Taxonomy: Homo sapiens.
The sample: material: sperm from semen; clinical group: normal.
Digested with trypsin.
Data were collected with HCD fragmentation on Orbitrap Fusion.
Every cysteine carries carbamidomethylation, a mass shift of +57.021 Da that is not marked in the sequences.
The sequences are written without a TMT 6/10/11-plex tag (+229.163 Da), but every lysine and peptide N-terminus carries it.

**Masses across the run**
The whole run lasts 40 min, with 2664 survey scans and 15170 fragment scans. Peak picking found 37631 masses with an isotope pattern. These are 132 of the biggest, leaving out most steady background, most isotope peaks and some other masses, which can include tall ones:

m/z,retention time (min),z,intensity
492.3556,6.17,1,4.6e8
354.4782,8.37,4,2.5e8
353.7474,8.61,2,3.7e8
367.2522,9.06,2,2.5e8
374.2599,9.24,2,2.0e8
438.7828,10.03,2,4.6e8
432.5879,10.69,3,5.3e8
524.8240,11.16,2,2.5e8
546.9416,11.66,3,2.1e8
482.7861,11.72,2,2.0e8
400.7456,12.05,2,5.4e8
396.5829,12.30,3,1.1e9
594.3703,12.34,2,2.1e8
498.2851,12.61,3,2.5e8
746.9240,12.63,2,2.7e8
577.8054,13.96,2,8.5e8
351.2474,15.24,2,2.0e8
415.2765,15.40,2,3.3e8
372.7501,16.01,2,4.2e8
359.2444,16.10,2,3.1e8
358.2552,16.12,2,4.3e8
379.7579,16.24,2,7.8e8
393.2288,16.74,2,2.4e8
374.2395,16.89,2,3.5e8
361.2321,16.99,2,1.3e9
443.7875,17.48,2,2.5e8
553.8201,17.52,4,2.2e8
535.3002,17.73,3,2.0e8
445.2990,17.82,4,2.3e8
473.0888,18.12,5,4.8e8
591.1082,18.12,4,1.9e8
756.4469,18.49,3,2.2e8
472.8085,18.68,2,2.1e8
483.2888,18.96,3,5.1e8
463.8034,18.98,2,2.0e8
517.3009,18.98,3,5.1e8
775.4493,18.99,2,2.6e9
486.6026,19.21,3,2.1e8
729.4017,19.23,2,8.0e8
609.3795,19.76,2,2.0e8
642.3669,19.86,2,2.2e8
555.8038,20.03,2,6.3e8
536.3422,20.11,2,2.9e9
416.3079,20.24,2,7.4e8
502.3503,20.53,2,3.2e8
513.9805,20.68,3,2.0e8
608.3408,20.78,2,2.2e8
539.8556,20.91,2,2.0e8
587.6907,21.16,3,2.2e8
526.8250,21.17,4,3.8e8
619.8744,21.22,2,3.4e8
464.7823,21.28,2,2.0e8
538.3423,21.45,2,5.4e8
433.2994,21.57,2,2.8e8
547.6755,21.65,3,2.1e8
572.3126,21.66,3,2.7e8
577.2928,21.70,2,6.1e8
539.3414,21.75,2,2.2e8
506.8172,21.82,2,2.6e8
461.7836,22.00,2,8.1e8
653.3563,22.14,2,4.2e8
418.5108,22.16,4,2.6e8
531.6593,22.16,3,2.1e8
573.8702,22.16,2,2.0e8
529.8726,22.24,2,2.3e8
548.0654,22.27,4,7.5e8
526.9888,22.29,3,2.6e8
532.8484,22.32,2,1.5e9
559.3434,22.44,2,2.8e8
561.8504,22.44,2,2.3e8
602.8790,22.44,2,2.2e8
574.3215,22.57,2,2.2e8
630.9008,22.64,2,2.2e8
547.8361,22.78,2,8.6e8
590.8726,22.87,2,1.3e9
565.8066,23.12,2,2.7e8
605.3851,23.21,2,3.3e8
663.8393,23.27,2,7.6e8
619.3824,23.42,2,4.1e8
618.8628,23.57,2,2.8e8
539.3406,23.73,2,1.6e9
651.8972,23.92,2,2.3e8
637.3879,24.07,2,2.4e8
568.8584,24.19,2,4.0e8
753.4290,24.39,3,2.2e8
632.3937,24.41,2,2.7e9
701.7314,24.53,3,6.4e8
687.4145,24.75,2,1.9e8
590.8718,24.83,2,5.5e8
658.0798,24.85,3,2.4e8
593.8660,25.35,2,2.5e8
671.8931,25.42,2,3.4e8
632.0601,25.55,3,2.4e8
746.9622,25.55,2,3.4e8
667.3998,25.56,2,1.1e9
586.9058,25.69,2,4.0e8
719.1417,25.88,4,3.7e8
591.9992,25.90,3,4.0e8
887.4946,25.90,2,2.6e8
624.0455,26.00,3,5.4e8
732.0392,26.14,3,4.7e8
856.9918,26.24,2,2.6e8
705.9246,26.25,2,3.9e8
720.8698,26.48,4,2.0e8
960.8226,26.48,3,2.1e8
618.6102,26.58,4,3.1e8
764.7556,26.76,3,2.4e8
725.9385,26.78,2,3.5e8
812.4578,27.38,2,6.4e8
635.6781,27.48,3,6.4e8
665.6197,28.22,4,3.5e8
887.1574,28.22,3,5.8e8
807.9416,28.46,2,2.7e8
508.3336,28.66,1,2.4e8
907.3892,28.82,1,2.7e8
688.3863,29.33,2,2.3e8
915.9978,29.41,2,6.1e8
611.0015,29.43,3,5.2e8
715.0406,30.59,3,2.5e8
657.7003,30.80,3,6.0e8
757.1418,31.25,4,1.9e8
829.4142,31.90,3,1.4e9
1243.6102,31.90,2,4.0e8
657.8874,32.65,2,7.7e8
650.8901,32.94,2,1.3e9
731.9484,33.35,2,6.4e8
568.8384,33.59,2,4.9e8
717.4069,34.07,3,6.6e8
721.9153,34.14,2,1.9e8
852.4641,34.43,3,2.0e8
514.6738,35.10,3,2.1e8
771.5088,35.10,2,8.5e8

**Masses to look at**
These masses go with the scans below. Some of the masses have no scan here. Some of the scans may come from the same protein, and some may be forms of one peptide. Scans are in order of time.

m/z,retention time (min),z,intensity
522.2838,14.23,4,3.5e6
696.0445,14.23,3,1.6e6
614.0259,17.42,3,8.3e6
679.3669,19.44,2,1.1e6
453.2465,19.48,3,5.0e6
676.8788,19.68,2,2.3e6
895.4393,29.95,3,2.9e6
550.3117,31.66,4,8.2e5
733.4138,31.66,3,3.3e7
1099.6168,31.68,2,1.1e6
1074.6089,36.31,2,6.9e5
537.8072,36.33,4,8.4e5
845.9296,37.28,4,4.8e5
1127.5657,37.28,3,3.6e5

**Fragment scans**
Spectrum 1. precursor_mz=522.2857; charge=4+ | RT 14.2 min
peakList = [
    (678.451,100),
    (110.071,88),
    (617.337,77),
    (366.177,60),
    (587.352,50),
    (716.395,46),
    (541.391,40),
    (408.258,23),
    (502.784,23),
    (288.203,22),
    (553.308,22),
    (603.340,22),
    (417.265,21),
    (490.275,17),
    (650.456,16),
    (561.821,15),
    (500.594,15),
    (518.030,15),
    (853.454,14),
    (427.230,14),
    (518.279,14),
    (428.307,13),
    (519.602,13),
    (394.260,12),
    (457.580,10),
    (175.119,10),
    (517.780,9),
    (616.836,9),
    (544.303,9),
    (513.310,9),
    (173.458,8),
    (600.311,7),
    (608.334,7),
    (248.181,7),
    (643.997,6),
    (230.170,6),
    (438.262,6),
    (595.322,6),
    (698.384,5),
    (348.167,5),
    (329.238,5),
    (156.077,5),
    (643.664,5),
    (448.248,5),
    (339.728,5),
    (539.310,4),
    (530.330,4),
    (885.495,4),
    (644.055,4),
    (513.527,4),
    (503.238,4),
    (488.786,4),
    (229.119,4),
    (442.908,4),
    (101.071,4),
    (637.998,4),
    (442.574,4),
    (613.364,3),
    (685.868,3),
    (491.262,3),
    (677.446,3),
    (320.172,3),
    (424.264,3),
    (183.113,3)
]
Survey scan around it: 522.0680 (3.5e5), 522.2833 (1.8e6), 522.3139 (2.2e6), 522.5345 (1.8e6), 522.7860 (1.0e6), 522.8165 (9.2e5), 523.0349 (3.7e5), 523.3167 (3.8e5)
Peak annotations:
175.119 y1 +R
288.203 y2 +L
530.330 y4 +LE
587.352 y5 +G
716.395 y6 +E
853.454 y7 +H
427.230 y7^2
491.262 y8^2 +Q
438.262 b4^2
502.784 b5^2 +E
553.308 b6^2 +T
617.337 b7^2 +Q
685.868 b8^2 +H
457.580 b8^3
500.594 b9^3 +E
519.602 b10^3 +G
600.311 b12^3 +LE
698.384 y6-18
544.303 b6-18^2
608.334 b7-18^2
517.780 prec-18^4
518.030 prec-17^4
101.071 immonium Q
110.071 immonium H
230.170 intact tag
518.279 prec-17^4 iso1
Plausible peptides:
  KCGAETQHEGLELR (confidence 99%)
From: Guanine nucleotide-exchange factor SEC12 (PREB, Q9HCU5)

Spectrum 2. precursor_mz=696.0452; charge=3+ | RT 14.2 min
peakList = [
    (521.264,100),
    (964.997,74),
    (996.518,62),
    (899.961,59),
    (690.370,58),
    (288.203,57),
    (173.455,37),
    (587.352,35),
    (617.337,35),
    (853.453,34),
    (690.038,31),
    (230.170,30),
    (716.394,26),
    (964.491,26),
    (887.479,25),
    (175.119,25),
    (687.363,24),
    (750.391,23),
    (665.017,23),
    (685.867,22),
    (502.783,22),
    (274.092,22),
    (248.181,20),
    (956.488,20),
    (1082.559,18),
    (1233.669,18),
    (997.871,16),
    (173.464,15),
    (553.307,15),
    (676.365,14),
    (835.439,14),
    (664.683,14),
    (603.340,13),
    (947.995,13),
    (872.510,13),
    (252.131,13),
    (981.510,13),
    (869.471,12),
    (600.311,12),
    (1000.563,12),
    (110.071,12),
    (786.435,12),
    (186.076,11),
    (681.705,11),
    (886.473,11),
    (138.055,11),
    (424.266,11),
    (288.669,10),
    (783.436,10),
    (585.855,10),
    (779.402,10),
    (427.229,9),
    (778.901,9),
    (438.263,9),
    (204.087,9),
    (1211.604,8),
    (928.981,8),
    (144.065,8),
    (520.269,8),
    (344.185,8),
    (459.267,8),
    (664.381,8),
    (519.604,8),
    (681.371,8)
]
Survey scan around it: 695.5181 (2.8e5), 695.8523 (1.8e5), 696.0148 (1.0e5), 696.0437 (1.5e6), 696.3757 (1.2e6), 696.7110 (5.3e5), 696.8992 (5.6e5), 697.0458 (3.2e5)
The same neutral mass as scan 1, at another charge and at about the same time. Shared peaks include scan 1's b7^2, b8^2, y1, y2, y5, y6, y7 and y7^2.
Peak annotations:
175.119 y1 +R
288.203 y2 +L
587.352 y5 +GLE
716.394 y6 +E
853.453 y7 +H
427.229 y7^2
981.510 y8 +Q
1082.559 y9 +T
1211.604 y10 +E
438.263 b4^2
502.783 b5^2 +E
553.307 b6^2 +T
1233.669 b7 +Q
617.337 b7^2
685.867 b8^2 +H
750.391 b9^2 +E
778.901 b10^2 +G
835.439 b11^2 +L
899.961 b12^2 +E
964.491 y8-17
947.995 b13-17^2
690.038 prec-18^3
690.370 prec-17^3
110.071 immonium H
230.170 intact tag
779.402 b10^2 iso1
Plausible peptides:
  KCGAETQHEGLELR (confidence 99%)
From: Guanine nucleotide-exchange factor SEC12 (PREB, Q9HCU5)

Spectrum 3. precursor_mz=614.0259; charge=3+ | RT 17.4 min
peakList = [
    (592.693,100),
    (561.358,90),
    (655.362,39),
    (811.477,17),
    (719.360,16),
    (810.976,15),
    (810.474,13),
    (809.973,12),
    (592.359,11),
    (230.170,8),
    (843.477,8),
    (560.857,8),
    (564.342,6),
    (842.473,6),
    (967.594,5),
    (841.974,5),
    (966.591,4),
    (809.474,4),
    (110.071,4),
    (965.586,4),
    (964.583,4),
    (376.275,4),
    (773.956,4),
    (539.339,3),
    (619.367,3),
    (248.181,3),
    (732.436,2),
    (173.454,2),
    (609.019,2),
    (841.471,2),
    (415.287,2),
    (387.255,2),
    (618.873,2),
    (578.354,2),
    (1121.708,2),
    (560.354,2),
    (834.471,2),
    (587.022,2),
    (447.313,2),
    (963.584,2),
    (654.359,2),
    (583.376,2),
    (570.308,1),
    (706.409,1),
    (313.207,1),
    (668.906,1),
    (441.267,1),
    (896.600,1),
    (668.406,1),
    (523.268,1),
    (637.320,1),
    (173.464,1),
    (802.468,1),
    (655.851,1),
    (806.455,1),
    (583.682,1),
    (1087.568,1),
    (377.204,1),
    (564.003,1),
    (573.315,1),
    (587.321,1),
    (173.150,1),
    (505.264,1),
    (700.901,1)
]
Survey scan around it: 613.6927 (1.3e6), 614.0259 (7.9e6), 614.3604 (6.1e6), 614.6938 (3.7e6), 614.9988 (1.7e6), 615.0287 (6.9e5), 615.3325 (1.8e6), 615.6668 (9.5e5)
Peak annotations:
376.275 y1 +K
539.339 y2 +Y
896.600 y3 +K
1121.708 y5 +PQ
561.358 y5^2
618.873 y6^2 +D
668.406 y7^2 +V
732.436 y8^2 +Q
377.204 b1 +M[Oxidation]
505.264 b2 +Q
719.360 b4 +VD
441.267 b2-64
655.362 b4-64
592.693 prec-64^3
583.376 internal-PQK
230.170 intact tag
668.906 y7^2 iso1
Plausible peptides:
  M[Oxidation]QVDPQKYK (confidence 99%)
From: Solute carrier family 25 member 3 (SLC25A3, Q00325)

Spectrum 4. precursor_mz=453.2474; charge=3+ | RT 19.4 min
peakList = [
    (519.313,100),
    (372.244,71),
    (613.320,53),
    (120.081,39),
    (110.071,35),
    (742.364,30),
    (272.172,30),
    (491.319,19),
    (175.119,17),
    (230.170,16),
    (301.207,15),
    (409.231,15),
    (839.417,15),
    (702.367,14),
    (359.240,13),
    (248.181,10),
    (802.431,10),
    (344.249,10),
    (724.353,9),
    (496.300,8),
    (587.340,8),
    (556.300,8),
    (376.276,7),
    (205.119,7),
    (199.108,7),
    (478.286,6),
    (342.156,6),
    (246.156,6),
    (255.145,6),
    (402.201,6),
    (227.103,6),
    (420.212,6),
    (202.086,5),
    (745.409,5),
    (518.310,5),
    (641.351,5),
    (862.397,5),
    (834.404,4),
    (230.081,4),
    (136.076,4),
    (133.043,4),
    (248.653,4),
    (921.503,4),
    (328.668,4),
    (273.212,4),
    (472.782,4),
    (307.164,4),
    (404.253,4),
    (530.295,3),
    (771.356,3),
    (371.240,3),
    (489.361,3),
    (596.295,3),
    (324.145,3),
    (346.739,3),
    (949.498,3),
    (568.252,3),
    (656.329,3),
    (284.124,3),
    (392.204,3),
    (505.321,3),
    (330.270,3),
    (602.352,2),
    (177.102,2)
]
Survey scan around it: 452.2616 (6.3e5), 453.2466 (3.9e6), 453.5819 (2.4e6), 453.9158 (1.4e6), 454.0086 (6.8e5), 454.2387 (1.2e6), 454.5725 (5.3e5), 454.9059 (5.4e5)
Peak annotations:
175.119 y1 +R
272.172 y2 +P
409.231 y3 +H
205.119 y3^2
556.300 y4 +F
613.320 y5 +G
307.164 y5^2
742.364 y6 +E
839.417 y7 +P
420.212 y7^2
301.207 b1 +A
372.244 b2 +A
519.313 b3 +F
745.409 b5 +PE
802.431 b6 +G
949.498 b7 +F
255.145 y2-17
392.204 y3-17
596.295 y5-17
724.353 y6-18
273.212 a1
344.249 a2
491.319 a3
921.503 a7
199.108 internal-PE-28
227.103 internal-PE
284.124 internal-PEG
342.156 internal-GFH
568.252 internal-PEGFH
110.071 immonium H
120.081 immonium F
230.170 intact tag
Plausible peptides:
  AAFPEGFHPR (confidence 99%)
From: Hormone-sensitive lipase (LIPE, Q05469)

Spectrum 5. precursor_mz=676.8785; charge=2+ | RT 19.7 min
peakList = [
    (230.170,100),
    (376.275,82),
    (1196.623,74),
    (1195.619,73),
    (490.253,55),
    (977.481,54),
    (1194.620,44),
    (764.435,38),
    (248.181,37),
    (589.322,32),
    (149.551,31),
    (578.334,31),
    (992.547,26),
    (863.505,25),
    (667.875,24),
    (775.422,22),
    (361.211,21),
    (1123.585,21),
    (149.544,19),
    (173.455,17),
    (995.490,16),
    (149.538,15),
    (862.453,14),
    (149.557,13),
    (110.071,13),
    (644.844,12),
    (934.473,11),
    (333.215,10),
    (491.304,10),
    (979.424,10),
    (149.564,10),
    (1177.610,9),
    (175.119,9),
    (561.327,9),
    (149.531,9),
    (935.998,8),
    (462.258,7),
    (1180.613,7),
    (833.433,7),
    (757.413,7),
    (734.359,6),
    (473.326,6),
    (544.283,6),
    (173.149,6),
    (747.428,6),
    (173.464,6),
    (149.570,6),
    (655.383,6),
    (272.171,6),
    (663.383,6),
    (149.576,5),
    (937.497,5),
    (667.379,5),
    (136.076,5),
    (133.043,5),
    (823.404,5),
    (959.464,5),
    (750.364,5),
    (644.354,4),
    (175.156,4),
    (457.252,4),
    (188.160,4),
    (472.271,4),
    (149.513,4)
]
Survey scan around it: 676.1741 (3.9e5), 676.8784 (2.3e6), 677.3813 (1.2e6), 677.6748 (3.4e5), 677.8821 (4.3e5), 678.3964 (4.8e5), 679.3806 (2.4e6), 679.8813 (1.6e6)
Peak annotations:
376.275 y1 +K
491.304 y2 +D
578.334 y3 +S
764.435 y5 +SV
863.505 y6 +V
992.547 y7 +E
361.211 b1 +M
490.253 b2 +E
589.322 b3 +V
775.422 b5 +SV
862.453 b6 +S
977.481 b7 +D
757.413 b5-18
959.464 b7-18
333.215 a1
462.258 a2
561.327 a3
747.428 a5
667.875 prec-18^2
230.170 intact tag
Plausible peptides:
  MEVSVSDK (confidence 99%)
From: N-acylneuraminate cytidylyltransferase (CMAS, Q8NFW8)

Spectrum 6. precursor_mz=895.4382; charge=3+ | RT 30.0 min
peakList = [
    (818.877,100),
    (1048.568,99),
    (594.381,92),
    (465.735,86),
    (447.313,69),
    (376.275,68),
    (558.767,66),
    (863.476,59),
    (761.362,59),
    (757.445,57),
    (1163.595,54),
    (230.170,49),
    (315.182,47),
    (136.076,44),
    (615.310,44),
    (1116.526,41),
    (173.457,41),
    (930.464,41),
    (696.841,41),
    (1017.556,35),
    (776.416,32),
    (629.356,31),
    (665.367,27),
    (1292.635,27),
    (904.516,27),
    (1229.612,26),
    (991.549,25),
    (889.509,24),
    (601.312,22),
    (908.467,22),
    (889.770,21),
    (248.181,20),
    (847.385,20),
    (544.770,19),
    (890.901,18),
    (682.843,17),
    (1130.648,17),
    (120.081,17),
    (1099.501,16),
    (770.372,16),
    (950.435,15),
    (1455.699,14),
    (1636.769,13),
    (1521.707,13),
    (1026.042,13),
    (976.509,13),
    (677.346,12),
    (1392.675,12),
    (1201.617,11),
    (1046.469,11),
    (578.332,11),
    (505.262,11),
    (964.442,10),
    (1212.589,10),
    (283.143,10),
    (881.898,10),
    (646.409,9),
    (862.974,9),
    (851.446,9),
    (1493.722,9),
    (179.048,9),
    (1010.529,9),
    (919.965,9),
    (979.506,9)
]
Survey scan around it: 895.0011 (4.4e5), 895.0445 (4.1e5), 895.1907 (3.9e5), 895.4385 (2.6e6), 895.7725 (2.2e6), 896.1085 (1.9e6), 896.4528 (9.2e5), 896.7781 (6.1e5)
Peak annotations:
376.275 y1 +K
447.313 y2 +A
594.381 y3 +F
757.445 y4 +Y
904.516 y5 +F
991.549 y6 +S
1048.568 y7 +G
1163.595 y8 +N[Deamidated]
1292.635 y9 +E
1455.699 y10 +Y
629.356 b3 +RQD
315.182 b3^2
930.464 b5 +WD
465.735 b5^2
1116.526 b7 +GE
558.767 b7^2
1229.612 b8 +L
615.310 b8^2
1392.675 b9 +Y
696.841 b9^2
1521.707 b10 +E
761.362 b10^2
818.877 b11^2 +N[Deamidated]
847.385 b12^2 +G
890.901 b13^2 +S
964.442 b14^2 +F
1099.501 b7-17
1212.589 b8-17
881.898 b13-18^2
1201.617 a8
1493.722 a10
889.770 prec-17^3
120.081 immonium F
136.076 immonium Y
230.170 intact tag
Plausible peptides:
  RQDWDGELYEN[Deamidated]GSFYFAK (confidence 99%)
From: N-acylneuraminate cytidylyltransferase (CMAS, Q8NFW8)

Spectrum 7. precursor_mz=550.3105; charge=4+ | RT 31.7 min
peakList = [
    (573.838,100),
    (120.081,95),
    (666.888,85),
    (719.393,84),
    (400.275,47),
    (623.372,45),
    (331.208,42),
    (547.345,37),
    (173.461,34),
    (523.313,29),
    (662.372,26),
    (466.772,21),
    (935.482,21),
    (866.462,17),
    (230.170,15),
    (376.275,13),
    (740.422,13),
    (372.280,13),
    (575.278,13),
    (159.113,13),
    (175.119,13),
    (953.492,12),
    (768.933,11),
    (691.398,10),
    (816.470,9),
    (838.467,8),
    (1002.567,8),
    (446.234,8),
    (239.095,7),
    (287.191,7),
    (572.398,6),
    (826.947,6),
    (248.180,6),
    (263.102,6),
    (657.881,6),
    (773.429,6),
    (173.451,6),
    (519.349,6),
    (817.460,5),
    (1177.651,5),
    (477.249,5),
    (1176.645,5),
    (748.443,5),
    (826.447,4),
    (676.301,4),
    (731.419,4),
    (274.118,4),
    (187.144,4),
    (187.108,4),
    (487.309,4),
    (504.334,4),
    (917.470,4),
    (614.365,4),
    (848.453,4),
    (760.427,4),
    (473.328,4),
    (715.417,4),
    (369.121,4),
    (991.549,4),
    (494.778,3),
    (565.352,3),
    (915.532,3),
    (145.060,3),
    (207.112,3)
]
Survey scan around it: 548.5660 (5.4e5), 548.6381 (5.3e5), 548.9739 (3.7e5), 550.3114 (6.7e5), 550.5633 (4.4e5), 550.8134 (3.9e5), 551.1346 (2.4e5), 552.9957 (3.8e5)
Peak annotations:
175.119 y1 +R
331.208 y3 +GV
446.234 y4 +D
575.278 y5 +E
466.772 y6^2 +K
523.313 y7^2 +L
573.838 y8^2 +T
623.372 y9^2 +V
666.888 y10^2 +S
740.422 y11^2 +F
768.933 y12^2 +G
826.447 y13^2 +N[Deamidated]
287.191 b1 +G
400.275 b2 +I
547.345 b3 +F
662.372 b4 +N[Deamidated]
719.393 b5 +G
866.462 b6 +F
953.492 b7 +S
614.365 y9-18^2
657.881 y10-18^2
731.419 y11-18^2
848.453 b6-18
935.482 b7-18
372.280 a2
519.349 a3
691.398 a5
838.467 a6
159.113 internal-SV-28
187.108 internal-SV
263.102 internal-FN[Deamidated]
487.309 internal-KE
572.398 internal-TLK
715.417 internal-LKED
120.081 immonium F
230.170 intact tag
826.947 y13^2 iso1
Plausible peptides:
  GIFN[Deamidated]GFSVTLKEDGVR (confidence 99%)
From: Solute carrier family 25 member 3 (SLC25A3, Q00325)

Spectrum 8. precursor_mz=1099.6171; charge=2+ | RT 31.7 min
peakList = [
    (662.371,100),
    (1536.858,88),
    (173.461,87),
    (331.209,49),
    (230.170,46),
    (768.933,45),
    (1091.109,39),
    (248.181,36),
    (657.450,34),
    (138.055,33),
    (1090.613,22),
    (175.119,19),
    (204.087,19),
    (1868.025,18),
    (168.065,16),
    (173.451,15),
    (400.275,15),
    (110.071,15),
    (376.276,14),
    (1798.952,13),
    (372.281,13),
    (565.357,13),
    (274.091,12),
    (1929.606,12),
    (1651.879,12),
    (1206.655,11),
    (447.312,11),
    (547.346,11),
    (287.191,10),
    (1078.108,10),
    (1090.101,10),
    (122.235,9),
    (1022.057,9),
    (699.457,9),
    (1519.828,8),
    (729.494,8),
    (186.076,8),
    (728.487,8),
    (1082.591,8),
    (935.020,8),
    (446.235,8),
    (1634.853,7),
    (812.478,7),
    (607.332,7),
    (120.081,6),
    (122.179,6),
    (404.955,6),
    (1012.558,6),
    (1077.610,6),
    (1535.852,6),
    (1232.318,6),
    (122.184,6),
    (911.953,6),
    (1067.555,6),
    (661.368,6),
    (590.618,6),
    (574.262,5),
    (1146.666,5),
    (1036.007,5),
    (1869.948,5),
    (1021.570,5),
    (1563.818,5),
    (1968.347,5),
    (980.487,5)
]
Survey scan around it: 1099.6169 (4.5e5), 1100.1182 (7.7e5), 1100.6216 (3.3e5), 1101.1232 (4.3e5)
The same neutral mass as scan 7, in a different charge state and at about the same time. Recurring here: scan 7's b1, b2, b3, b4, y1, y3, y4 and y12^2.
Peak annotations:
175.119 y1 +R
331.209 y3 +GV
446.235 y4 +D
1146.666 y8
1536.858 y12
768.933 y12^2
1651.879 y13 +N[Deamidated]
1798.952 y14 +F
287.191 b1 +G
400.275 b2 +I
547.346 b3 +F
662.371 b4 +N[Deamidated]
812.478 b11^2
1868.025 b13 +ED
1012.558 b15^2 +GV
1519.828 y12-17
1634.853 y13-17
372.281 a2
1090.613 prec-18^2
1091.109 prec-17^2
120.081 immonium F
230.170 intact tag
Plausible peptides:
  GIFN[Deamidated]GFSVTLKEDGVR (confidence 99%)
From: Solute carrier family 25 member 3 (SLC25A3, Q00325)

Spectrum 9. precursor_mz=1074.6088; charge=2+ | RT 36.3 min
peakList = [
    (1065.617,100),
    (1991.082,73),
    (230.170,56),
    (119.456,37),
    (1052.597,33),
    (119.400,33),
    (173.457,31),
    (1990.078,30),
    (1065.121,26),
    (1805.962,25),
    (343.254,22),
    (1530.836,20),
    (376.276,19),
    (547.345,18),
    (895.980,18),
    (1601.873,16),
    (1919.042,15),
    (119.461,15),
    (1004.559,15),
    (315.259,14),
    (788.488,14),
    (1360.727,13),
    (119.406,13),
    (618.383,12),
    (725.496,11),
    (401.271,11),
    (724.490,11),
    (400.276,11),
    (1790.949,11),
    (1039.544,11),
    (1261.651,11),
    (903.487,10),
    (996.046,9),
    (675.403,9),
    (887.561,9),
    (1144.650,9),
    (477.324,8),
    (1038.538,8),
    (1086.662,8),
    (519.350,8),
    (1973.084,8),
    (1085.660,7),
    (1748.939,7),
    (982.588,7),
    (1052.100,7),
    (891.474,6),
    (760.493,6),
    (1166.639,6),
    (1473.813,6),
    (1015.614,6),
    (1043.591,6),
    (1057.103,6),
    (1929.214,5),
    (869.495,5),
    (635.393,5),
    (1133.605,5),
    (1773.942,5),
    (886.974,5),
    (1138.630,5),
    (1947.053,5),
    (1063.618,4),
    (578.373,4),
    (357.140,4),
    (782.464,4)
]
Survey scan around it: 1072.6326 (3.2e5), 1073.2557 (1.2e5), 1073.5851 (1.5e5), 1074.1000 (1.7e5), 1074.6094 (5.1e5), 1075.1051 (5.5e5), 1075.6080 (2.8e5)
Peak annotations:
376.276 y1 +K
477.324 y2 +T
578.373 y3 +T
635.393 y4 +G
782.464 y5 +F
869.495 y6 +S
1133.605 y8 +E[Cation:Na]I
1261.651 y9 +Q
1360.727 y10 +V
1473.813 y11 +L
1530.836 y12 +G
1601.873 y13 +A
1748.939 y14 +F
1805.962 y15 +G
903.487 y15^2
343.254 b1 +L
400.276 b2 +G
547.345 b3 +F
618.383 b4 +A
675.403 b5 +G
788.488 b6 +L
887.561 b7 +V
1015.614 b8 +Q
1166.639 b9 +E[Cation:Na]
315.259 a1
519.350 a3
760.493 a6
230.170 intact tag
Plausible peptides:
  LGFAGLVQEISFGTTK with a sodium ion in place of a proton (+21.982 Da) (unlocalised) (confidence 90%)
From: T-complex protein 1 subunit epsilon (CCT5, P48643)

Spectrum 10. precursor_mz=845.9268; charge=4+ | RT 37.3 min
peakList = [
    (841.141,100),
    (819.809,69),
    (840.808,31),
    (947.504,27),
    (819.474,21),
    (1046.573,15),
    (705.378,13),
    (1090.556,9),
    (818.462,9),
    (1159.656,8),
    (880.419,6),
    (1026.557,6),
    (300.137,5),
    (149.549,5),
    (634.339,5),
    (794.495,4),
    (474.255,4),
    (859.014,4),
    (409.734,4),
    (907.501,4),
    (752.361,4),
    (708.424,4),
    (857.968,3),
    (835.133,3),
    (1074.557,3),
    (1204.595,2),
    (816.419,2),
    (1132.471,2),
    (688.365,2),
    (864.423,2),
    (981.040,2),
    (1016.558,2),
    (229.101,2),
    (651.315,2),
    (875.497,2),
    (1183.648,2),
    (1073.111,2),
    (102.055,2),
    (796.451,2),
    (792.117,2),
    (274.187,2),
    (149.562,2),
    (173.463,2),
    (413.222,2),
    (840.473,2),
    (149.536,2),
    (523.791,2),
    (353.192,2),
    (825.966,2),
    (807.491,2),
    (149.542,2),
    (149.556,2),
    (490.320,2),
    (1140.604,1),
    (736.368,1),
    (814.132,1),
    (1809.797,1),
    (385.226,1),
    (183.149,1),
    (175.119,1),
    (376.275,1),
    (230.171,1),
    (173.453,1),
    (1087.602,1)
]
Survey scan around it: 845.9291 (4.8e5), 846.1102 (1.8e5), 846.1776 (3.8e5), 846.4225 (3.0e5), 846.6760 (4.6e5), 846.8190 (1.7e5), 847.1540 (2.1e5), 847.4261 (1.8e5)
Peak annotations:
175.119 y1 +R
274.187 y2 +V
651.315 y5 +M[Oxidation]TE
752.361 y6 +T
880.419 y7 +Q
1090.556 y9 +PI
1204.595 y10 +N
1809.797 y16
634.339 b4
705.378 b5 +A
818.462 b6 +L
947.504 b7 +E
1046.573 b8 +V
1159.656 b9 +I
688.365 y6-64
816.419 y7-64
1026.557 y9-64
1140.604 y10-64
300.137 internal-PMA
413.222 internal-IPMA
102.055 immonium E
230.171 intact tag
Plausible peptides:
  AFADALEVIPMALSENSGMNPIQTM[Oxidation]TEVR (confidence 99%)
From: T-complex protein 1 subunit epsilon (CCT5, P48643)

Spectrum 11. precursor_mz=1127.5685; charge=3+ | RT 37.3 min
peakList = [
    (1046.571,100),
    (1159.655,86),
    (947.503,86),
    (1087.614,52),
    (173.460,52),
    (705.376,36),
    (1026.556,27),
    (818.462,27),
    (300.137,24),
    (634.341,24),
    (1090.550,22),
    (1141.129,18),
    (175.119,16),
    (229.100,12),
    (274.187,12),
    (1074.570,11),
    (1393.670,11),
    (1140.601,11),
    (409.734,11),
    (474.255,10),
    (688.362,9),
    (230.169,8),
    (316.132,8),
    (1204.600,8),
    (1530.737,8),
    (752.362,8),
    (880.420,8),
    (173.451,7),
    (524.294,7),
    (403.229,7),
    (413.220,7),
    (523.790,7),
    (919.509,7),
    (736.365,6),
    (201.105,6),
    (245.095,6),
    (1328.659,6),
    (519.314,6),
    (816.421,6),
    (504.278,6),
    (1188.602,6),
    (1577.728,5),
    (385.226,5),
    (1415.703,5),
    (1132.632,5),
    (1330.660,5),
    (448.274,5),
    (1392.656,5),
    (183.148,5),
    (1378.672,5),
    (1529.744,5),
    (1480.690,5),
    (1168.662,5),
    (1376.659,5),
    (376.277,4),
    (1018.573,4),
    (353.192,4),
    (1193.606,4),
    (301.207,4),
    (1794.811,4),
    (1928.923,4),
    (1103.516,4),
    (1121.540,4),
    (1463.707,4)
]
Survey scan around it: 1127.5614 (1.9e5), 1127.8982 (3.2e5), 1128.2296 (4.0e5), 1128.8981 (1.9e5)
The same neutral mass as scan 10, in a different charge state and at about the same time. Shared peaks include scan 10's b8, b9, y1, y2, y6, y7, y9 and y10.
Peak annotations:
175.119 y1 +R
274.187 y2 +V
403.229 y3 +E
504.278 y4 +T
752.362 y6 +TM[Oxidation]
880.420 y7 +Q
1090.550 y9 +PI
1204.600 y10 +N
1392.656 y12 +GM
301.207 b1 +A
448.274 b2 +F
519.314 b3 +A
634.341 b4 +D
705.376 b5 +A
818.462 b6 +L
947.503 b7 +E
1046.571 b8 +V
1159.655 b9 +I
688.362 y6-64
816.421 y7-64
1026.556 y9-64
1140.601 y10-64
1328.659 y12-64
1415.703 y13-64
1529.744 y14-64
919.509 a7
1018.573 a8
201.105 internal-PM-28
229.100 internal-PM
300.137 internal-PMA
413.220 internal-IPMA
230.169 intact tag
1530.737 y14-64 iso1
Plausible peptides:
  AFADALEVIPMALSENSGMNPIQTM[Oxidation]TEVR (confidence 90%)
  AFADALEVIPM[Oxidation]ALSENSGMNPIQTMTEVR (confidence 5%)
The peaks do not settle the modification site.
From: T-complex protein 1 subunit epsilon (CCT5, P48643)

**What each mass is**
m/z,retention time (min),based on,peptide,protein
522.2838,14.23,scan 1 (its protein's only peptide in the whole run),KCGAETQHEGLELR,PREB (rests on one peptide)
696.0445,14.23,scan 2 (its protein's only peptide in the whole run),KCGAETQHEGLELR,PREB (rests on one peptide)
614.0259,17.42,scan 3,M[Oxidation]QVDPQKYK,SLC25A3
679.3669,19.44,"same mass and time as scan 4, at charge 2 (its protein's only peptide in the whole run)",AAFPEGFHPR,LIPE (rests on one peptide)
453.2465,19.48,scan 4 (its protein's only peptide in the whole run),AAFPEGFHPR,LIPE (rests on one peptide)
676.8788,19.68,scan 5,MEVSVSDK,CMAS
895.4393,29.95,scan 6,RQDWDGELYEN[Deamidated]GSFYFAK,CMAS
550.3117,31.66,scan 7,GIFN[Deamidated]GFSVTLKEDGVR,SLC25A3
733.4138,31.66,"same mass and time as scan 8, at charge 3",GIFN[Deamidated]GFSVTLKEDGVR,SLC25A3
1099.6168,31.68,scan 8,GIFN[Deamidated]GFSVTLKEDGVR,SLC25A3
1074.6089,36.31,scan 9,"LGFAGLVQEISFGTTK and a sodium ion in place of a proton (+21.982 Da), position not fixed by the fragments",CCT5
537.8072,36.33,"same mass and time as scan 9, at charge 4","LGFAGLVQEISFGTTK, carrying a sodium ion in place of a proton (+21.982 Da) at an undetermined site",CCT5
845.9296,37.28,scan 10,AFADALEVIPMALSENSGMNPIQTM[Oxidation]TEVR,CCT5
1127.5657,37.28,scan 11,AFADALEVIPMALSENSGMNPIQTM[Oxidation]TEVR (site uncertain),CCT5

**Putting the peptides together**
- Scans 3, 7 and 8: 2 peptides of Solute carrier family 25 member 3 (SLC25A3, Q00325). These scans cover residues 93-117 of its 362 residues.
- Scans 5 and 6: 2 peptides of N-acylneuraminate cytidylyltransferase (CMAS, Q8NFW8). These scans cover residues 204-221 and 343-350 of its 434 residues.
- Scans 9, 10 and 11: 2 peptides of T-complex protein 1 subunit epsilon (CCT5, P48643). These scans cover residues 353-368 and 450-478 of its 541 residues.